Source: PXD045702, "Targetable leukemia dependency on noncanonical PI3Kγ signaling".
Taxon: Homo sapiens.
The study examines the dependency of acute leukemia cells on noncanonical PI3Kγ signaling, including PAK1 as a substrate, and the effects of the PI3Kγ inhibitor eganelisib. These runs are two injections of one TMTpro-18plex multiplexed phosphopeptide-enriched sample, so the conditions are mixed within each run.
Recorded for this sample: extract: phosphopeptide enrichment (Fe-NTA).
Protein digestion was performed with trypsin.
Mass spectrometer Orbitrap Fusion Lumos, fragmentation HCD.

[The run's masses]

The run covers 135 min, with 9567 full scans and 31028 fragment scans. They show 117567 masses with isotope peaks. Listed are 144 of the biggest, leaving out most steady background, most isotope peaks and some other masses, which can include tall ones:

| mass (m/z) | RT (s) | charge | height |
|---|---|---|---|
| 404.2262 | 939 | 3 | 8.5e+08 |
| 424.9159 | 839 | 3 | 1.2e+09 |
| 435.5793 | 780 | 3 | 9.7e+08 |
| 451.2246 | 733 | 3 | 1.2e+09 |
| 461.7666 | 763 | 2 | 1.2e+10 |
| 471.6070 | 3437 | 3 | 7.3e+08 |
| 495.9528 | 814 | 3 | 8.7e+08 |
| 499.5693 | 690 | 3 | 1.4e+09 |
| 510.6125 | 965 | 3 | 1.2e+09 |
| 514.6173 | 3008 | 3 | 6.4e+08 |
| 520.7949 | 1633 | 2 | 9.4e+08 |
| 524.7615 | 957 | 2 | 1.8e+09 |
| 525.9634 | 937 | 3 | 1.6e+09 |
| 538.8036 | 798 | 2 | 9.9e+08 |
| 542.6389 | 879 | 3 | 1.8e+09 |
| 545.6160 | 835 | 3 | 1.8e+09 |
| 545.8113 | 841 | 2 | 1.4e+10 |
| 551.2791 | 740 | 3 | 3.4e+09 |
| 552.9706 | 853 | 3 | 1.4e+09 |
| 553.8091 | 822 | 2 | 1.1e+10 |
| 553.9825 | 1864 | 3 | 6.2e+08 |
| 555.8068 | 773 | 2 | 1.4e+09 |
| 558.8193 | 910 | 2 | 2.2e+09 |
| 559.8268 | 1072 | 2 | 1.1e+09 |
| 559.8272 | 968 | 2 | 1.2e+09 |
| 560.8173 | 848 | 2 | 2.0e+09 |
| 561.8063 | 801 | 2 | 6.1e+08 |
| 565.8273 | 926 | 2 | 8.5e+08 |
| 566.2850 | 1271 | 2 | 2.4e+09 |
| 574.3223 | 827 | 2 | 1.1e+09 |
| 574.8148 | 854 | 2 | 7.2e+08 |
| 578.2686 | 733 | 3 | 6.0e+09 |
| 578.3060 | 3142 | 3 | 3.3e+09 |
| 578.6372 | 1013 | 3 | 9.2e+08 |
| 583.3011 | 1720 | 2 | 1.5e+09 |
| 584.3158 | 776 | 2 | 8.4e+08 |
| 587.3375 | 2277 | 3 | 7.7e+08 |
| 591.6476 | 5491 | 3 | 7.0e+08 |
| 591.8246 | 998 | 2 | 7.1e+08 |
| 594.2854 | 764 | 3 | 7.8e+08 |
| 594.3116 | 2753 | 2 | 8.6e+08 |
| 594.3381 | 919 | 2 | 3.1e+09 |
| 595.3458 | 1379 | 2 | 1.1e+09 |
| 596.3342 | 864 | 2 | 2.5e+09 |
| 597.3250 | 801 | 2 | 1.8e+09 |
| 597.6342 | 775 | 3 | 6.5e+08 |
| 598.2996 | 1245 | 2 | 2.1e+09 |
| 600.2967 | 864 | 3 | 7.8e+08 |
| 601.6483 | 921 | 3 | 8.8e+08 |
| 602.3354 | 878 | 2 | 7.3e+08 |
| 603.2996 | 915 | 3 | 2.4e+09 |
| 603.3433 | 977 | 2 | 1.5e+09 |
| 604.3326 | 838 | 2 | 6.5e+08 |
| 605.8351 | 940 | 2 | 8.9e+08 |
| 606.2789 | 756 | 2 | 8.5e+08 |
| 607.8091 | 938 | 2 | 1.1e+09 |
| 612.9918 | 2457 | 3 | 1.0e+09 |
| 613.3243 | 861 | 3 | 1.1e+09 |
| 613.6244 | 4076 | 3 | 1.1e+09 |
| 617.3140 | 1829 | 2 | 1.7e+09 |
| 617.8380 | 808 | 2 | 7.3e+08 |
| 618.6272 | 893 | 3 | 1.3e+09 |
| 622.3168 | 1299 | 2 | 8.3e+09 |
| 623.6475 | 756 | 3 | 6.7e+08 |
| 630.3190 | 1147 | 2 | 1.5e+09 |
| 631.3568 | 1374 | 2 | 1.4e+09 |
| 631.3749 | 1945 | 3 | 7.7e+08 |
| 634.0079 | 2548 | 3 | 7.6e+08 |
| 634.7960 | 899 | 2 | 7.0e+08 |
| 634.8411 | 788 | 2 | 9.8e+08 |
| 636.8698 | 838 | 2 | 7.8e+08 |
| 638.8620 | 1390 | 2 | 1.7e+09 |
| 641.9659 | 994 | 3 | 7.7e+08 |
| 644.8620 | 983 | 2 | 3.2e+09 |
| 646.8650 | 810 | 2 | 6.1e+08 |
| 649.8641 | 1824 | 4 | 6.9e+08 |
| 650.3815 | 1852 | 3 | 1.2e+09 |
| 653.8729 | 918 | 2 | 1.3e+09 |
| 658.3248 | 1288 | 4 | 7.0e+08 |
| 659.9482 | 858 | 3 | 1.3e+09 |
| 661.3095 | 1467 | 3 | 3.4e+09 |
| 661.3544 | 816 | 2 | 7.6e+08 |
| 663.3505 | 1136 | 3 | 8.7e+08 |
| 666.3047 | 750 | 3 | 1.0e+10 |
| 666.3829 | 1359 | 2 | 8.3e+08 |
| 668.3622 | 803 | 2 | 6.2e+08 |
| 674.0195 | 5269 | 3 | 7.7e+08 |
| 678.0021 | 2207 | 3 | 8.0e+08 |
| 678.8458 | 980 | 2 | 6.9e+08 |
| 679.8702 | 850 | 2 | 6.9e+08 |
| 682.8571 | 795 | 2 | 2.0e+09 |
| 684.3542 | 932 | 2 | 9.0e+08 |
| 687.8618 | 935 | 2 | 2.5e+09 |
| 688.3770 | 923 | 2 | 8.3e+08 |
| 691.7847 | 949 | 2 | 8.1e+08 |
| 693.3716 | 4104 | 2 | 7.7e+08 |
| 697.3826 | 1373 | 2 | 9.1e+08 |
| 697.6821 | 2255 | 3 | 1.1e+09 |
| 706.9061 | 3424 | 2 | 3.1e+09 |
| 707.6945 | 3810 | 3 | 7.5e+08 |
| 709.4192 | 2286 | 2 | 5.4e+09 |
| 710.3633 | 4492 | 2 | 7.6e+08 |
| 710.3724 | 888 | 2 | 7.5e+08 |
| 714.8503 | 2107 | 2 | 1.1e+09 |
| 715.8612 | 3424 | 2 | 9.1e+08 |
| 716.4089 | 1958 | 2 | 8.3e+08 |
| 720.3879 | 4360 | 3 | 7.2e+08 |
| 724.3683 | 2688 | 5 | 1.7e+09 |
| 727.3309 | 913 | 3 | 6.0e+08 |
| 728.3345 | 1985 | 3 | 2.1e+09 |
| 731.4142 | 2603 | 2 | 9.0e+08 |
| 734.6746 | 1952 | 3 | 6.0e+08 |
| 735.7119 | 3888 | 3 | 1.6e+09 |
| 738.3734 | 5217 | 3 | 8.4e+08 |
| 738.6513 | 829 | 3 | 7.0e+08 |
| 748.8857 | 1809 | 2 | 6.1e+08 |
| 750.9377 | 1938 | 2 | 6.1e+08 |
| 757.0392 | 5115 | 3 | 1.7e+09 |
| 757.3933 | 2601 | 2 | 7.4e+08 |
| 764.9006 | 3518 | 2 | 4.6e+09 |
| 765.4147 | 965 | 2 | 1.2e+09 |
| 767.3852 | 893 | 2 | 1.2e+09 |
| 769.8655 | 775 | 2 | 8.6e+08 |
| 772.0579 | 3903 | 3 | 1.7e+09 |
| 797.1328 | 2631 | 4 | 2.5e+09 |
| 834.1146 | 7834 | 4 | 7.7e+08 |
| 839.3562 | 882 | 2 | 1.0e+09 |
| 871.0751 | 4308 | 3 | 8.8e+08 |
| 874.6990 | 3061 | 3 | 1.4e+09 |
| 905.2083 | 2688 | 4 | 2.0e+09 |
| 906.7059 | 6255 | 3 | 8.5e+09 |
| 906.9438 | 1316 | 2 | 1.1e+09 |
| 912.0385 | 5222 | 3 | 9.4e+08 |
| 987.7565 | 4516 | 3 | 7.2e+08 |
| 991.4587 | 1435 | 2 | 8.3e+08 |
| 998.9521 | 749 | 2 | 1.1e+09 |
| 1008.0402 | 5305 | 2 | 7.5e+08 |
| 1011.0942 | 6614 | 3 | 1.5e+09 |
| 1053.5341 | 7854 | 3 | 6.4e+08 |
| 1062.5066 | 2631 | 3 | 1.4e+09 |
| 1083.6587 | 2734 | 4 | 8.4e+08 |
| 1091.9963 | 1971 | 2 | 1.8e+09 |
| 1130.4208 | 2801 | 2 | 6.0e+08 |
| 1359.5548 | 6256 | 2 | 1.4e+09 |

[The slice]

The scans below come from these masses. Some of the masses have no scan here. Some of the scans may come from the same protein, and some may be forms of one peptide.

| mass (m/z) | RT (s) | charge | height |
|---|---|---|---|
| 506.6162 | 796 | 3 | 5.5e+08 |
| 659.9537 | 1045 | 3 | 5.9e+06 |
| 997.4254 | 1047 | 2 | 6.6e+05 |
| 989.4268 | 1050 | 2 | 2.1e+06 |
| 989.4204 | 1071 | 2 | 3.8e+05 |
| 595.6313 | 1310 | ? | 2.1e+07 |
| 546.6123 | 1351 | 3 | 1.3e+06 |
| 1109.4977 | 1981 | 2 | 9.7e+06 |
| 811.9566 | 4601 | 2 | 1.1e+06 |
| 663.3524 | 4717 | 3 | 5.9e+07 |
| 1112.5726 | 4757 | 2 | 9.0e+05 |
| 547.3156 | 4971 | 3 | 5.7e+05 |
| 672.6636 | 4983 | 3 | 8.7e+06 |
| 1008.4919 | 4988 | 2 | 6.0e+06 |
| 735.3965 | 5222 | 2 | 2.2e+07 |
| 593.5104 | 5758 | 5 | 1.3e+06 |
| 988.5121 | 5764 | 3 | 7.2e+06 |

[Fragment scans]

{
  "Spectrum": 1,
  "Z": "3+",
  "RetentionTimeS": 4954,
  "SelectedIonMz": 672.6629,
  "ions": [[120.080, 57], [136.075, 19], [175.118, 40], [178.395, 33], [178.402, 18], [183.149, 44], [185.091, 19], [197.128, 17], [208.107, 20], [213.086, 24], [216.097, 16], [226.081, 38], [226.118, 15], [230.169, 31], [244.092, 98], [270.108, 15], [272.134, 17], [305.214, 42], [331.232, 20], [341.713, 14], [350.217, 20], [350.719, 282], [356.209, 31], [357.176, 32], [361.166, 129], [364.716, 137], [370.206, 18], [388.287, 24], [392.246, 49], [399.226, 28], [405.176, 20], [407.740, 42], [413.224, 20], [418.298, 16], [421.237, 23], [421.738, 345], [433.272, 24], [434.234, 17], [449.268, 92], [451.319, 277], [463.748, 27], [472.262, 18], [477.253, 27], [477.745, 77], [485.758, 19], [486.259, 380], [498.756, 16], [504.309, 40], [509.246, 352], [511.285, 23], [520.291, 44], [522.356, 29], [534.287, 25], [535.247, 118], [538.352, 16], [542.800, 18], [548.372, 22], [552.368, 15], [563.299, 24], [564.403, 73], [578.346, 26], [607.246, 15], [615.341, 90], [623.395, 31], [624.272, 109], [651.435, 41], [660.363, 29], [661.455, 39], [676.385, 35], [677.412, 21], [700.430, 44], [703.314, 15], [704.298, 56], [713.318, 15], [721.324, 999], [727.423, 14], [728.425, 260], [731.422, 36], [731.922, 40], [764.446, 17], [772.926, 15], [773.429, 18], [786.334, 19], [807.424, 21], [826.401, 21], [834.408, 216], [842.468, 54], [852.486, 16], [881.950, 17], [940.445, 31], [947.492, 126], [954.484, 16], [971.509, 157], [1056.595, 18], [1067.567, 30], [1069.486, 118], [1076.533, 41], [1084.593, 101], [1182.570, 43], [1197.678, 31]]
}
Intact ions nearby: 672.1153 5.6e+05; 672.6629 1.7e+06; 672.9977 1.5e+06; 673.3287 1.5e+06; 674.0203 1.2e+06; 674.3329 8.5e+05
Labelled peaks: 175.12 (y(1)); 509.25 (y(4)); 624.27 (y(5)); 721.32 (y(6)); 361.17 (y(6)(2+)); 834.41 (y(7)); 947.49 (y(8)); 1076.53 (y(9)); 392.25 (b(1)); 449.27 (b(2)); 713.32 (b(4)); 826.40 (b(5)); 940.45 (b(6)); 1069.49 (b(7)); 1182.57 (b(8)); 272.13 (y(2)-NH3); 607.25 (y(5)-NH3); 703.31 (y(6)-H2O); 704.30 (y(6)-NH3); 615.34 (b(4)-H3PO4); 728.43 (b(5)-H3PO4); 842.47 (b(6)-H3PO4); 971.51 (b(7)-H3PO4); 1084.59 (b(8)-H3PO4); 1197.68 (b(9)-H3PO4); 185.09 (internal PD-CO); 213.09 (internal PD); 216.10 (internal NE-CO); 226.08 (internal NE-H2O); 244.09 (internal NE); 270.11 (internal PDG); 357.18 (internal LNE); 136.08 (imm Y); 305.21 (cleaved tag)
Matches:
- [+304.2071]-SGPS[+79.9663]LNELIPDGYNR: 0.99

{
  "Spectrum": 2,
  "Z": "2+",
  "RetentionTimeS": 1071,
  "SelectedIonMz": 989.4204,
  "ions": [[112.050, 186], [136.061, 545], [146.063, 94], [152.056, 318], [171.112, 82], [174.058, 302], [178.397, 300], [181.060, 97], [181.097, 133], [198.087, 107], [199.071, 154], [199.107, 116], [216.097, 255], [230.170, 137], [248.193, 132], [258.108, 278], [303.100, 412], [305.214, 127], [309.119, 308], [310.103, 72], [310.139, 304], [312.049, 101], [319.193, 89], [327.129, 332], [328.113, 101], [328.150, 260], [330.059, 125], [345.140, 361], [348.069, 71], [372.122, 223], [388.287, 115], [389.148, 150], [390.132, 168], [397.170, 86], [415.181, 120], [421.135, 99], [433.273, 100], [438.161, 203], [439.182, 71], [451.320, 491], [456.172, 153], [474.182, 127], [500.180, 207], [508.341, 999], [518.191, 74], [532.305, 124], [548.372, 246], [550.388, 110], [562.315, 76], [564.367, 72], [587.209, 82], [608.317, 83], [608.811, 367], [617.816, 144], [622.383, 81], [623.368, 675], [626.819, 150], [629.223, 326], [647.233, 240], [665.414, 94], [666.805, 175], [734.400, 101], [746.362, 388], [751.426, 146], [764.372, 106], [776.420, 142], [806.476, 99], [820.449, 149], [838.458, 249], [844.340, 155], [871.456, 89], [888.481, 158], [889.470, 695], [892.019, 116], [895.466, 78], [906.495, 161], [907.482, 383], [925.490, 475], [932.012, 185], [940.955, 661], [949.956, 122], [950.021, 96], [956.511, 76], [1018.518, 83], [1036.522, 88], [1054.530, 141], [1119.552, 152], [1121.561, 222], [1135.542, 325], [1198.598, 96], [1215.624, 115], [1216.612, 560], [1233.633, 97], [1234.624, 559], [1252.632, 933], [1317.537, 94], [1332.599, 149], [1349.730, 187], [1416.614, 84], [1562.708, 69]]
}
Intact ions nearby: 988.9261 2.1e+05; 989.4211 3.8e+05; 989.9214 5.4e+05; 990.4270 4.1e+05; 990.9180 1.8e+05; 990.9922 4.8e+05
Labelled peaks: 451.32 (y(1)); 508.34 (y(2)); 622.38 (y(3)); 174.06 (b(1)); 303.10 (b(2)); 390.13 (b(3)); 518.19 (b(4)); 647.23 (b(5)); 906.50 (y(6)-H3PO4); 1233.63 (y(9)-H3PO4); 372.12 (b(3)-H2O); 500.18 (b(4)-H2O); 629.22 (b(5)-H2O); 146.06 (a(1)); 305.21 (cleaved tag)
Matches:
- [+42.0106]-MESQEPTESS[+79.9663]QNGK[+304.2071]: 0.50
- [+42.0106]-MESQEPTES[+79.9663]SQNGK[+304.2071]: 0.45
The peaks do not settle the modification site.

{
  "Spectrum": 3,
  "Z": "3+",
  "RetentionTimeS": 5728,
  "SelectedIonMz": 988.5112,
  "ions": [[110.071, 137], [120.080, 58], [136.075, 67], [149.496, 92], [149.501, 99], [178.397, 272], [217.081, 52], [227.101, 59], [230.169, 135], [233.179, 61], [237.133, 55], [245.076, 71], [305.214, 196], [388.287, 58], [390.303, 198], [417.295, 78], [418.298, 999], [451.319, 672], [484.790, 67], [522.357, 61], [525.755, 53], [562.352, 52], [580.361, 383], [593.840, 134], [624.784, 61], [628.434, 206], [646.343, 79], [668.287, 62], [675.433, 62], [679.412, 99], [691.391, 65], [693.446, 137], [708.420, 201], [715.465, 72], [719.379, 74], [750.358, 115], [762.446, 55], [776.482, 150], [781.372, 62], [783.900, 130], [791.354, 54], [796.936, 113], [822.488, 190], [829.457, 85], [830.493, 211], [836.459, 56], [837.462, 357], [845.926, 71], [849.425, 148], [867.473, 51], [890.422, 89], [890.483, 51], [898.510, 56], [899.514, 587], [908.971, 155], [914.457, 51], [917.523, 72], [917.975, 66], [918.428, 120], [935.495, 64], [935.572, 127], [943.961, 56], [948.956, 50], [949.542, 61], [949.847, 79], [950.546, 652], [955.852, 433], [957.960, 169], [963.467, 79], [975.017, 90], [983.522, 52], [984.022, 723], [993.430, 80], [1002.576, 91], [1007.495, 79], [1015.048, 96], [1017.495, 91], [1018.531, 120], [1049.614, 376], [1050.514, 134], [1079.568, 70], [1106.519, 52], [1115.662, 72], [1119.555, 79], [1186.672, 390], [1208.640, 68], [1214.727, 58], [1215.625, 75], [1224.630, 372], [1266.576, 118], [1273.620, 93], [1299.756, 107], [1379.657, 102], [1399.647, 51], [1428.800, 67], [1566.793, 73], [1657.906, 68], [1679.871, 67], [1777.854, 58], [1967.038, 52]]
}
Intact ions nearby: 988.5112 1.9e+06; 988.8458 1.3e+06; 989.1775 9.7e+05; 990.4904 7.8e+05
Labelled peaks: 451.32 (y(1)); 580.36 (y(2)); 708.42 (y(3)); 837.46 (y(4)); 950.55 (y(5)); 1049.61 (y(6)); 1186.67 (y(7)); 593.84 (y(7)(2+)); 1299.76 (y(8)); 1428.80 (y(9)); 1657.91 (y(11)); 829.46 (y(11)(2+)); 935.50 (y(13)(2+)); 1967.04 (y(14)); 984.02 (y(14)(2+)); 1273.62 (y(19)(2+)); 418.30 (b(1)); 628.43 (b(3)); 715.47 (b(4)); 830.49 (b(5)); 1777.85 (b(13)); 957.96 (b(14)(2+)); 1007.50 (b(15)(2+)); 562.35 (y(2)-H2O); 691.39 (y(3)-NH3); 975.02 (y(14)-H2O(2+)); 1018.53 (y(15)-H3PO4(2+)); 1224.63 (y(19)-H3PO4(2+)); 899.51 (b(6)-H3PO4); 1208.64 (b(9)-H3PO4); 1566.79 (b(12)-H3PO4); 1679.87 (b(13)-H3PO4); 908.97 (b(14)-H3PO4(2+)); 948.96 (b(14)-H2O(2+)); 1015.05 (b(16)-H3PO4(2+)); 1079.57 (b(17)-H3PO4(2+)); 1119.56 (b(17)-H2O(2+)); 390.30 (a(1)); 955.85 (p-H3PO4(3+)); 217.08 (internal DT); 237.13 (internal HV); 668.29 (internal PPDTQE); 110.07 (imm H); 305.21 (cleaved tag)
Matches:
- [+304.2071]-LPISDS[+79.9663]PPDTQEIHVIEQEK[+304.2071]: 0.99

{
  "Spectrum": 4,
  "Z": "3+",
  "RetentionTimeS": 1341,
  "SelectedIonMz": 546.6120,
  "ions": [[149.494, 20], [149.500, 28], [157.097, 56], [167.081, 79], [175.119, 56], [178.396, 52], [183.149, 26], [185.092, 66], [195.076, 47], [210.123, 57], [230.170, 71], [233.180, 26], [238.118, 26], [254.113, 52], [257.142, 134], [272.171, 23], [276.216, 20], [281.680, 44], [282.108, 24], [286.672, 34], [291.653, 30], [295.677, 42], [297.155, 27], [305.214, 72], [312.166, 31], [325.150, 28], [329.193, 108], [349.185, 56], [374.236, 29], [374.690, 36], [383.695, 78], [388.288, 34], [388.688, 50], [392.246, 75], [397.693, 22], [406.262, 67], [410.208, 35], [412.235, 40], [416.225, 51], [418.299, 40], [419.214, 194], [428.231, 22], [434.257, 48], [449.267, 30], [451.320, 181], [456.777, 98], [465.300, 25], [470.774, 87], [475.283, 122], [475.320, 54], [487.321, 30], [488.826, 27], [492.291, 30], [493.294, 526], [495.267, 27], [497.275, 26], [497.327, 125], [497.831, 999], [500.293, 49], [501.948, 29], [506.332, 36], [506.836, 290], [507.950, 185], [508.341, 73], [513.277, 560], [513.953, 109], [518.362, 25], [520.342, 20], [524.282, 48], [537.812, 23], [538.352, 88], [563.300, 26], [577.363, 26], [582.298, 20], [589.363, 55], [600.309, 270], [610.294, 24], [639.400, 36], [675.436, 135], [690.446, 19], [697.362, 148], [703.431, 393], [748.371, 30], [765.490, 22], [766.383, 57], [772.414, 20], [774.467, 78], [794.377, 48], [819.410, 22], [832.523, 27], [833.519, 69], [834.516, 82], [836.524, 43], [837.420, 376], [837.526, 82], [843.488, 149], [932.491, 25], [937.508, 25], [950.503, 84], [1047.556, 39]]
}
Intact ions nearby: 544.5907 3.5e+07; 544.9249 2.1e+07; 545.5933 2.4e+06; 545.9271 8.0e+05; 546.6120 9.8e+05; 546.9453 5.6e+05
Labelled peaks: 175.12 (y(1)); 329.19 (y(3)); 416.23 (y(4)); 513.28 (y(5)); 257.14 (y(5)(2+)); 600.31 (y(6)); 697.36 (y(7)); 349.19 (y(7)(2+)); 392.25 (b(1)); 493.29 (b(2)); 703.43 (b(4)); 774.47 (b(5)); 312.17 (y(3)-NH3); 495.27 (y(5)-H2O); 582.30 (y(6)-H2O); 291.65 (y(6)-H2O(2+)); 766.38 (y(8)-H3PO4); 383.70 (y(8)-H3PO4(2+)); 837.42 (y(9)-H3PO4); 419.21 (y(9)-H3PO4(2+)); 950.50 (y(10)-H3PO4); 1047.56 (y(11)-H3PO4); 524.28 (y(11)-H3PO4(2+)); 475.28 (b(2)-H2O); 843.49 (b(6)-H3PO4); 465.30 (a(2)); 675.44 (a(4)); 513.95 (p-H3PO4(3+)); 819.41 (p(2+)); 157.10 (internal PS-CO); 167.08 (internal PS-H2O); 185.09 (internal PS); 305.21 (cleaved tag)
Matches:
- [+304.2071]-STPLAS[+79.9663]PSPSPGR: 0.99

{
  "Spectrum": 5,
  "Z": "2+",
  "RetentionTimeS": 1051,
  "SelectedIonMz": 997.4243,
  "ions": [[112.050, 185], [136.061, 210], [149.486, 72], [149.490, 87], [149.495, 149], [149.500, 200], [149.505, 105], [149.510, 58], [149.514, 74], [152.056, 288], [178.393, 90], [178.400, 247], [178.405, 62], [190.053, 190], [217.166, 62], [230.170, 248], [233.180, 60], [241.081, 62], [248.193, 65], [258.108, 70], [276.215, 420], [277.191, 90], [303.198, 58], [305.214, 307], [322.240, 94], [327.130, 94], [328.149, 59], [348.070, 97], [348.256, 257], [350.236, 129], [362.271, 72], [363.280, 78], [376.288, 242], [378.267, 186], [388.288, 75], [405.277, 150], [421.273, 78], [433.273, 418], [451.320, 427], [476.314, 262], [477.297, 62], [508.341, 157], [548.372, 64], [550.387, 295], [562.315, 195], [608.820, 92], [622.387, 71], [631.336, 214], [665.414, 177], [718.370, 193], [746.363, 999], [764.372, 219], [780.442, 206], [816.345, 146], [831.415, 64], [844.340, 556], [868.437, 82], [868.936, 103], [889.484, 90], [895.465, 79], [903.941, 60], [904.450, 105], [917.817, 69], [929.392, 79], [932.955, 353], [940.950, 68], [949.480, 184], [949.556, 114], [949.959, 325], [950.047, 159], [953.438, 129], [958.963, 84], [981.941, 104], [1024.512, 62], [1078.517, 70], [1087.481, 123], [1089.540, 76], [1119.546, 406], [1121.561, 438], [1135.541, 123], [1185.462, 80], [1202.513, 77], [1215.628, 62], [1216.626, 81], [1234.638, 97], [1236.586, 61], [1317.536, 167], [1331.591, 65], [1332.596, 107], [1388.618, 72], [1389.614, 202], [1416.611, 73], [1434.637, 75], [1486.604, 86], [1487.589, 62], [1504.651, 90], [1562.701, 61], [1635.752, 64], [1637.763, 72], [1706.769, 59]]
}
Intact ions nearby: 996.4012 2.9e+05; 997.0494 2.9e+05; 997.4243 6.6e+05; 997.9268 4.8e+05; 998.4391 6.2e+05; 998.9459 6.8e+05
Labelled peaks: 451.32 (y(1)); 508.34 (y(2)); 622.39 (y(3)); 190.05 (b(1)); 305.21 (cleaved tag)
Matches:
- [+42.0106]-M[+15.9949]ESQEPTESS[+79.9663]QNGK[+304.2071]: 0.40
- [+42.0106]-M[+15.9949]ESQEPTES[+79.9663]SQNGK[+304.2071]: 0.35
- [+42.0106]-M[+15.9949]ES[+79.9663]QEPTESSQNGK[+304.2071]: 0.05
The peaks do not settle the modification site.

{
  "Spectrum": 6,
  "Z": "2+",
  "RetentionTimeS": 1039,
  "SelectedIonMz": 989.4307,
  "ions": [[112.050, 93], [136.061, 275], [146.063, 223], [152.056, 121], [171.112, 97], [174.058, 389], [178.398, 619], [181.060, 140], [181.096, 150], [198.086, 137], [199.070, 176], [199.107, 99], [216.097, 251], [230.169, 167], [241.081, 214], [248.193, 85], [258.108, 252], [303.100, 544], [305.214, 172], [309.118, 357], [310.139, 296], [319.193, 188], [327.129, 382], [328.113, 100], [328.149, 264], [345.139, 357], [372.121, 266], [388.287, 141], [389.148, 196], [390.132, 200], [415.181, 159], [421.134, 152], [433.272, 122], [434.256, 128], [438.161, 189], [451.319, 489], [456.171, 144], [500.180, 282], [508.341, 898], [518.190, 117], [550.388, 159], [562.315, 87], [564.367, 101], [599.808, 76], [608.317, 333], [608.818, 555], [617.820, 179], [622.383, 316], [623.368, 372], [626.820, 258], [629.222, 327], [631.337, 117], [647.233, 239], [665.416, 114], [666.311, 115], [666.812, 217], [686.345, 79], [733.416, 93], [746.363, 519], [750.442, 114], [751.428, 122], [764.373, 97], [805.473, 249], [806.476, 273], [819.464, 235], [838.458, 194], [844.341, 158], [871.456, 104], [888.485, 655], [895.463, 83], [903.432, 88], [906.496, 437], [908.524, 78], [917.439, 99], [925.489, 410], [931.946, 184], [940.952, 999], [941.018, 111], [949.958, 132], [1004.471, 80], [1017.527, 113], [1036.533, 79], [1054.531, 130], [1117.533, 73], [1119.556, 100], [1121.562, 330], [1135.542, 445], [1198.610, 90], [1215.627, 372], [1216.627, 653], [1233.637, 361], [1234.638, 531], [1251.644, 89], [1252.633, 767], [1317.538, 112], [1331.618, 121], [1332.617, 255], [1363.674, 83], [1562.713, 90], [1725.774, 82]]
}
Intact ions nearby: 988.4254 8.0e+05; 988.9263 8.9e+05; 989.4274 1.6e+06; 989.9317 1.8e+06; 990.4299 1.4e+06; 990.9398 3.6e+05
Labelled peaks: 451.32 (y(1)); 508.34 (y(2)); 622.38 (y(3)); 750.44 (y(4)); 917.44 (y(5)); 1004.47 (y(6)); 1331.62 (y(9)); 666.31 (y(9)(2+)); 174.06 (b(1)); 303.10 (b(2)); 390.13 (b(3)); 518.19 (b(4)); 647.23 (b(5)); 733.42 (y(4)-NH3); 819.46 (y(5)-H3PO4); 906.50 (y(6)-H3PO4); 1233.64 (y(9)-H3PO4); 372.12 (b(3)-H2O); 500.18 (b(4)-H2O); 629.22 (b(5)-H2O); 146.06 (a(1)); 310.14 (internal EPT-H2O); 327.13 (internal ESQ-H2O); 328.15 (internal EPT); 345.14 (internal ESQ); 415.18 (internal PTES); 305.21 (cleaved tag); 1234.64 (y(9)-H3PO4 isotope)
Matches:
- [+42.0106]-MESQEPTESS[+79.9663]QNGK[+304.2071]: 0.90

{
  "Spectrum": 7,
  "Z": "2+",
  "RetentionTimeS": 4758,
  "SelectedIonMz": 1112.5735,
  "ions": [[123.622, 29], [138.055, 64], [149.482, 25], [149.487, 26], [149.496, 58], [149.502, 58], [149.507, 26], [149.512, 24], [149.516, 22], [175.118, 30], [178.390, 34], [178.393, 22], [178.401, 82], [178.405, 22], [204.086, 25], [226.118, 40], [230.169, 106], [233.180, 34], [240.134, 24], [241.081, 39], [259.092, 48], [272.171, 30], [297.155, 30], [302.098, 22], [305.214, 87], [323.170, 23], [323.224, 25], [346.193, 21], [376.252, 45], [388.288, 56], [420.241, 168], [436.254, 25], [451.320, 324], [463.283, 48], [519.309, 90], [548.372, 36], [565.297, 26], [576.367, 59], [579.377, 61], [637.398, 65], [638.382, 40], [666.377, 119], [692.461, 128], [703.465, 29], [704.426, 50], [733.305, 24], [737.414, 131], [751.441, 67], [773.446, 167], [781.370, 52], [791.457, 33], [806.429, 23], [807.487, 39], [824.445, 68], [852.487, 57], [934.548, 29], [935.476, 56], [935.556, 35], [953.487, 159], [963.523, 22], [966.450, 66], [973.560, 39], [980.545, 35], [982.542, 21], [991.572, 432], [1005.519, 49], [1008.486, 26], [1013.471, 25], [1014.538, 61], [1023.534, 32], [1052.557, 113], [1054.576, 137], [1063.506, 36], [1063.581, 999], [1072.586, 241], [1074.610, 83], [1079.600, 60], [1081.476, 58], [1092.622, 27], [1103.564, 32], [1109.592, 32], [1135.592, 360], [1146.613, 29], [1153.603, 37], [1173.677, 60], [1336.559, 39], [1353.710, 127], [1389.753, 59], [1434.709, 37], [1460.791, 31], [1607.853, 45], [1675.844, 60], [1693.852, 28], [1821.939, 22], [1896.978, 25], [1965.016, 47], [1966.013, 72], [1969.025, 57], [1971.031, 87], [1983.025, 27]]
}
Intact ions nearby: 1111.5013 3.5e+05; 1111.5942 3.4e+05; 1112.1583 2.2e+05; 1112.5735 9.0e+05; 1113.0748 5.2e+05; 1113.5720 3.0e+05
Labelled peaks: 451.32 (y(1)); 579.38 (y(2)); 692.46 (y(3)); 807.49 (y(4)); 991.57 (y(6)); 420.24 (b(1)); 519.31 (b(2)); 666.38 (b(3)); 737.41 (b(4)); 824.45 (b(5)); 953.49 (b(6)); 1052.56 (b(7)); 973.56 (y(6)-H2O); 1074.61 (y(7)-H3PO4); 1173.68 (y(8)-H3PO4); 1389.75 (y(10)-H3PO4); 1460.79 (y(11)-H3PO4); 1607.85 (y(12)-H3PO4); 806.43 (b(5)-H2O); 935.48 (b(6)-H2O); 1135.59 (b(8)-H3PO4); 1434.71 (b(11)-H3PO4); 1675.84 (b(13)-H3PO4); 638.38 (a(3)); 1063.58 (p-H3PO4(2+)); 1103.56 (p-H2O(2+)); 305.21 (cleaved tag)
Matches:
- [+304.2071]-DVFASEVT[+79.9663]PSDLQK[+304.2071]: 0.98

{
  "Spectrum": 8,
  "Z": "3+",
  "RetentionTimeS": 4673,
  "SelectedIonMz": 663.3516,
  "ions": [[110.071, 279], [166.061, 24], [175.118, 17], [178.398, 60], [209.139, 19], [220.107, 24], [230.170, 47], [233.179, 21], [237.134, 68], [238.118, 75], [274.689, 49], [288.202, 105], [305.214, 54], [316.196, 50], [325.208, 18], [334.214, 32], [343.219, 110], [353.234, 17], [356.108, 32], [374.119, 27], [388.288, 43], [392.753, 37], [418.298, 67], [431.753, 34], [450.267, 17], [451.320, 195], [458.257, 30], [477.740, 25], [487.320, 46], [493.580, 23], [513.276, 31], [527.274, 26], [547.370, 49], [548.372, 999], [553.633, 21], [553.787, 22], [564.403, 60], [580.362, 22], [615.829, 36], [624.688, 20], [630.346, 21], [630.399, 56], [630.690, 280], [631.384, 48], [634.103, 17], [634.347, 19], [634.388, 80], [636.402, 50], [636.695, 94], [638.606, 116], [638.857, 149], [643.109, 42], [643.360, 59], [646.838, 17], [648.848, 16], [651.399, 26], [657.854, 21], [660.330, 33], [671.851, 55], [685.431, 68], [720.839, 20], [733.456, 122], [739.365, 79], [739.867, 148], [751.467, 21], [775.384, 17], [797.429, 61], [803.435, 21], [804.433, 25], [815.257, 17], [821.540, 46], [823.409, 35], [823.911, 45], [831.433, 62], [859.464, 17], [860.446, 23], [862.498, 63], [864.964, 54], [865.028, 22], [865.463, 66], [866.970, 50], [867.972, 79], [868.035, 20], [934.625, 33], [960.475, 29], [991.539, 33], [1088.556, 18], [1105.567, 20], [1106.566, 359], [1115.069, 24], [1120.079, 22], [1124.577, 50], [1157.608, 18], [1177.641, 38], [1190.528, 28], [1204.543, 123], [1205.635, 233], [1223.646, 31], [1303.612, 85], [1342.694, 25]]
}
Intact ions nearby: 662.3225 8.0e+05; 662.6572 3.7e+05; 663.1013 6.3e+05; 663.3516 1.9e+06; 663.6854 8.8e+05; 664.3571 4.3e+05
Labelled peaks: 451.32 (y(1)); 548.37 (y(2)); 274.69 (y(2)(2+)); 685.43 (y(3)); 343.22 (y(3)(2+)); 392.75 (y(4)(2+)); 450.27 (y(5)(2+)); 1157.61 (y(7)); 418.30 (b(1)); 831.43 (b(4)); 960.48 (b(5)); 1204.54 (b(7)); 1303.61 (b(8)); 720.84 (b(9)(2+)); 487.32 (b(2)-H3PO4); 634.39 (b(3)-H3PO4); 733.46 (b(4)-H3PO4); 862.50 (b(5)-H3PO4); 991.54 (b(6)-H3PO4); 1106.57 (b(7)-H3PO4); 1205.64 (b(8)-H3PO4); 1342.69 (b(9)-H3PO4); 671.85 (b(9)-H3PO4(2+)); 803.44 (a(4)); 630.69 (p-H3PO4(3+)); 209.14 (internal VH-CO); 237.13 (internal VH); 356.11 (internal EED-H2O); 374.12 (internal EED); 110.07 (imm H); 305.21 (cleaved tag)
Matches:
- [+304.2071]-IS[+79.9663]FVEEDVHPK[+304.2071]: 0.99

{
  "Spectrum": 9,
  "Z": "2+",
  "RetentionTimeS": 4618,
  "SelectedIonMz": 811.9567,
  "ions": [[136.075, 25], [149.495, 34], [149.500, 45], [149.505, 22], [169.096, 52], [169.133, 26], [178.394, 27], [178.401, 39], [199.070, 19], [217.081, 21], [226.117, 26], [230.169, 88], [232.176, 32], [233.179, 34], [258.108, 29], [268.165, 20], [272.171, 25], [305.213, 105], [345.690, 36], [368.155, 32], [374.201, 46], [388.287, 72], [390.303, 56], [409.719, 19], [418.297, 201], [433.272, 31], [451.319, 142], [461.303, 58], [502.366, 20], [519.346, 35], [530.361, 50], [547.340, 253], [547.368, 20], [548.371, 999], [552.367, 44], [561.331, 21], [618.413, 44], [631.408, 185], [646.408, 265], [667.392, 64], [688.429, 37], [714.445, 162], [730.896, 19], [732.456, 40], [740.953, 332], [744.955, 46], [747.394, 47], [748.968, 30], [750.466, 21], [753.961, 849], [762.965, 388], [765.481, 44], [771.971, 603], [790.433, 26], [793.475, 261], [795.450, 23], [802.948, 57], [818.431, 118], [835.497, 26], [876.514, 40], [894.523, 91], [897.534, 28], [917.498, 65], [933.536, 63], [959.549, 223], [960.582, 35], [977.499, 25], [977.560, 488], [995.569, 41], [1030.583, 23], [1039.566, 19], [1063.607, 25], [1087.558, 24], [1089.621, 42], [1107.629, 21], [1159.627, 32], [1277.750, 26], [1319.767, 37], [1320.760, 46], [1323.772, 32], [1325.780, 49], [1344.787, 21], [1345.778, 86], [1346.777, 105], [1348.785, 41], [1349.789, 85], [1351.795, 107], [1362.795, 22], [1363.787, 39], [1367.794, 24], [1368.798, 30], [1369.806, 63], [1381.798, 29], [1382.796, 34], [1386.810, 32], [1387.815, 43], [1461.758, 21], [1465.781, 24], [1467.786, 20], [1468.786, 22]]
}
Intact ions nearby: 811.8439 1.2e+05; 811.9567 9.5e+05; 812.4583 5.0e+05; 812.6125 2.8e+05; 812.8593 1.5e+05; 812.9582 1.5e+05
Labelled peaks: 451.32 (y(1)); 548.37 (y(2)); 977.50 (y(5)); 418.30 (b(1)); 547.34 (b(2)); 646.41 (b(3)); 793.48 (b(4)); 894.52 (b(5)); 530.36 (y(2)-H2O); 631.41 (y(3)-H3PO4); 732.46 (y(4)-H3PO4); 1107.63 (y(7)-H3PO4); 876.51 (b(5)-H2O); 977.56 (b(6)-H3PO4); 390.30 (a(1)); 519.35 (a(2)); 618.41 (a(3)); 765.48 (a(4)); 762.97 (p-H3PO4(2+)); 802.95 (p-H2O(2+)); 305.21 (cleaved tag)
Matches:
- [+304.2071]-LEVFTT[+79.9663]PK[+304.2071]: 0.99

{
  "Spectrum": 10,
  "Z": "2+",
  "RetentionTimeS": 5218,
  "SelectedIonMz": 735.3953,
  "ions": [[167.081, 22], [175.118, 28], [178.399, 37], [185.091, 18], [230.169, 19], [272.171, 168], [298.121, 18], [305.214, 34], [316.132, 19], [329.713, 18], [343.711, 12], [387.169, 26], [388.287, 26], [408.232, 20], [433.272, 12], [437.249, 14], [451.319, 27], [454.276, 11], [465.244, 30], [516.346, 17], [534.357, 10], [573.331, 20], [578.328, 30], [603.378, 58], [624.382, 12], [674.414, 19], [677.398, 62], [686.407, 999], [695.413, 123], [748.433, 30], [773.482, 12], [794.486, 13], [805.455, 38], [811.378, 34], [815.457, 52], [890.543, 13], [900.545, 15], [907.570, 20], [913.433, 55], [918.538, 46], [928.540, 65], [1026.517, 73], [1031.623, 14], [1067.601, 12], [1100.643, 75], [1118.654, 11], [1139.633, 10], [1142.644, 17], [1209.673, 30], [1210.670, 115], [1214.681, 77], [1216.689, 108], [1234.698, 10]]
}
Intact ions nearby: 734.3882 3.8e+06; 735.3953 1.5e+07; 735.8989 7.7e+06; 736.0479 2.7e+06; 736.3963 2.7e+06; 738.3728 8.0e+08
Labelled peaks: 175.12 (y(1)); 272.17 (y(2)); 465.24 (b(1)); 578.33 (b(2)); 677.40 (b(3)); 748.43 (b(4)); 805.46 (b(5)); 918.54 (b(6)); 1031.62 (b(7)); 454.28 (y(4)-H3PO4); 624.38 (y(6)-H3PO4); 695.41 (y(7)-H3PO4); 794.49 (y(8)-H3PO4); 907.57 (y(9)-H3PO4); 1100.64 (b(8)-H3PO4); 437.25 (a(1)); 890.54 (a(6)); 686.41 (p-H3PO4(2+)); 305.21 (cleaved tag)
Matches:
- [+304.2071]-C[+57.0215]LVAGLLS[+79.9663]PR: 0.99

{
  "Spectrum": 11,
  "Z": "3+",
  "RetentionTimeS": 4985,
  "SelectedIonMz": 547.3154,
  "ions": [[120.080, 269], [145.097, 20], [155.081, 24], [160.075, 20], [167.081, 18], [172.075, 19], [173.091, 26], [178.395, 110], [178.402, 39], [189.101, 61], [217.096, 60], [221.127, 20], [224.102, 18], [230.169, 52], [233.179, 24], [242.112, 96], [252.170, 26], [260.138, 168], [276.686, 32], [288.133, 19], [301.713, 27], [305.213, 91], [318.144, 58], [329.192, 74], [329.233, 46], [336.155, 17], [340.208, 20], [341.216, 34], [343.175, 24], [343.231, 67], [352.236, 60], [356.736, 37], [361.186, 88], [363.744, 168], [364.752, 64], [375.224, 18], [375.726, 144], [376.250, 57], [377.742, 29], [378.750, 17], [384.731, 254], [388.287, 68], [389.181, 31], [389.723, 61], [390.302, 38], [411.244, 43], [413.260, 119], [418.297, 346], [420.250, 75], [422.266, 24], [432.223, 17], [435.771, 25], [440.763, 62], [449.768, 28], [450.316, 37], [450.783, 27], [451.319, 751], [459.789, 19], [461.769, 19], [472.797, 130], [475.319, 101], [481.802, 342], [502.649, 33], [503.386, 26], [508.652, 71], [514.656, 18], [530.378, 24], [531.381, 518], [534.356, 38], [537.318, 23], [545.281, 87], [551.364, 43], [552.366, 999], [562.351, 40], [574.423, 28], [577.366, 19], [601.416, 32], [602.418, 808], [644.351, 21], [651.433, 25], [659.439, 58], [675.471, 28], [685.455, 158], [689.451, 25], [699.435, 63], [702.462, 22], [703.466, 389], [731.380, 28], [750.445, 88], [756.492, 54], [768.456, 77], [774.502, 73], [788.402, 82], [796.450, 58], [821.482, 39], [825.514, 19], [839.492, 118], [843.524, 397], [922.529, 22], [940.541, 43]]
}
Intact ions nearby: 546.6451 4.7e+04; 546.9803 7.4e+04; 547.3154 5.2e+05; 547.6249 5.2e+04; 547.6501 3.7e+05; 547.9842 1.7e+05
Labelled peaks: 451.32 (y(1)); 552.37 (y(2)); 276.69 (y(2)(2+)); 699.44 (y(3)); 418.30 (b(1)); 531.38 (b(2)); 602.42 (b(3)); 703.47 (b(4)); 774.50 (b(5)); 534.36 (y(2)-H2O); 341.22 (y(3)-H2O(2+)); 768.46 (y(4)-H3PO4); 384.73 (y(4)-H3PO4(2+)); 839.49 (y(5)-H3PO4); 420.25 (y(5)-H3PO4(2+)); 940.54 (y(6)-H3PO4); 685.46 (b(4)-H2O); 756.49 (b(5)-H2O); 843.52 (b(6)-H3PO4); 390.30 (a(1)); 503.39 (a(2)); 574.42 (a(3)); 675.47 (a(4)); 514.66 (p-H3PO4(3+)); 145.10 (internal AT-CO); 155.08 (internal AT-H2O); 173.09 (internal AT); 120.08 (imm F); 305.21 (cleaved tag)
Matches:
- [+304.2071]-LLATAS[+79.9663]FTK[+304.2071]: 0.99

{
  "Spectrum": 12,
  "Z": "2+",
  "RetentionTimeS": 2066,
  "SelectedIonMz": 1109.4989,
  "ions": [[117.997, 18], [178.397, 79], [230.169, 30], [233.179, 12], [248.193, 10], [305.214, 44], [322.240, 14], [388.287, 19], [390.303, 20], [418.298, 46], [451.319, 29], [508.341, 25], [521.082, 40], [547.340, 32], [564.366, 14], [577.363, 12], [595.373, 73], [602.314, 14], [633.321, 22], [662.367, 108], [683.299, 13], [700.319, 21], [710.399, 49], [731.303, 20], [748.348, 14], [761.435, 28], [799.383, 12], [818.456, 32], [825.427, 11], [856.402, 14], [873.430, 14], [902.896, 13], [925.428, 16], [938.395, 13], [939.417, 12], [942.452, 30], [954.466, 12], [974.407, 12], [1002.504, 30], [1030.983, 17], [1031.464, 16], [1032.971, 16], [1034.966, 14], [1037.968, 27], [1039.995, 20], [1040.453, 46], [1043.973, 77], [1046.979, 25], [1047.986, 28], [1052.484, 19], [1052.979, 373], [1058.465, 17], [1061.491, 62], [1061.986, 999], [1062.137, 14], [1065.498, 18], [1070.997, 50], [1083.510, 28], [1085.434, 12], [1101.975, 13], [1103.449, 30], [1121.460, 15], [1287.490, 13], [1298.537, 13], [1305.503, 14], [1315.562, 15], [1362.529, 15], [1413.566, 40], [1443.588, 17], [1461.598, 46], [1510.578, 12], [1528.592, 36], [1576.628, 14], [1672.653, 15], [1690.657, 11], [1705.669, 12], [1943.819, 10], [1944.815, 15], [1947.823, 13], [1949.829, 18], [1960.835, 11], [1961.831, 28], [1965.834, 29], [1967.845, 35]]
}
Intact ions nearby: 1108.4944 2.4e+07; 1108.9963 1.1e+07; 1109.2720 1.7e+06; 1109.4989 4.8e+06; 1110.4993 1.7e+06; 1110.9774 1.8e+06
Labelled peaks: 633.32 (y(5)); 1065.50 (y(10)); 1705.67 (y(16)); 873.43 (b(6)); 1040.45 (b(7)); 1944.82 (b(16)); 942.45 (b(7)-H3PO4); 305.21 (cleaved tag)
Matches:
- [+304.2071]-HASDASS[+79.9663]ISGSSNTEEVR: 0.20
- [+304.2071]-HAS[+79.9663]DASSISGSSNTEEVR: 0.10
The peaks do not settle the modification site.

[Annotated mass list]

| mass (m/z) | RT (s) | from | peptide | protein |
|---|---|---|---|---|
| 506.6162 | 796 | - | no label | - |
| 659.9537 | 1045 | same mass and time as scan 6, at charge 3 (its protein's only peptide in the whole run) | [+42.0106]-MESQEPTESS[+79.9663]QNGK[+304.2071] | NUDT5 (rests on one peptide) |
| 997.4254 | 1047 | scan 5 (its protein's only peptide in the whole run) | [+42.0106]-M[+15.9949]ESQEPTESS[+79.9663]QNGK[+304.2071] (site uncertain) | NUDT5 (rests on one peptide) |
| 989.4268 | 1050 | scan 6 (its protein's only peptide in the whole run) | [+42.0106]-MESQEPTESS[+79.9663]QNGK[+304.2071] | NUDT5 (rests on one peptide) |
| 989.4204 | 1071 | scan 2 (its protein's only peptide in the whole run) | [+42.0106]-MESQEPTESS[+79.9663]QNGK[+304.2071] (site uncertain) | NUDT5 (rests on one peptide) |
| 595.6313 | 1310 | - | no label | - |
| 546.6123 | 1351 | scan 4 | [+304.2071]-STPLAS[+79.9663]PSPSPGR | AHCTF1 |
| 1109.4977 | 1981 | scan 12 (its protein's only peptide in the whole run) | [+304.2071]-HASDASS[+79.9663]ISGSSNTEEVR (only a guess) | ZBTB24, if the peptide is right (rests on one peptide) |
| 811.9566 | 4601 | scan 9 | [+304.2071]-LEVFTT[+79.9663]PK[+304.2071] | AHCTF1 |
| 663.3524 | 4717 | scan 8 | [+304.2071]-IS[+79.9663]FVEEDVHPK[+304.2071] | AHCTF1 |
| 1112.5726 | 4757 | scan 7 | [+304.2071]-DVFASEVT[+79.9663]PSDLQK[+304.2071] | AHCTF1 |
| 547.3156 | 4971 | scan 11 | [+304.2071]-LLATAS[+79.9663]FTK[+304.2071] | AHCTF1 |
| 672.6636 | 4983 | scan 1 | [+304.2071]-SGPS[+79.9663]LNELIPDGYNR | AHCTF1 |
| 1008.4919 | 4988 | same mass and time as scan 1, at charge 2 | [+304.2071]-SGPS[+79.9663]LNELIPDGYNR | AHCTF1 |
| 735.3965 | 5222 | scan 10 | [+304.2071]-C[+57.0215]LVAGLLS[+79.9663]PR | AHCTF1 |
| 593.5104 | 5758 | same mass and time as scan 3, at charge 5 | [+304.2071]-LPISDS[+79.9663]PPDTQEIHVIEQEK[+304.2071] | AHCTF1 |
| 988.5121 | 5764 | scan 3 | [+304.2071]-LPISDS[+79.9663]PPDTQEIHVIEQEK[+304.2071] | AHCTF1 |

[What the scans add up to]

- Scans 1, 3, 4, 7, 8, 9, 10 and 11: 8 peptides of Protein ELYS (AHCTF1, Q8WYP5). These scans cover residues 506-530, 1209-1221, 1231-1241, 1252-1259, 1362-1375, 1508-1527 and 2084-2092 of its 2266 residues.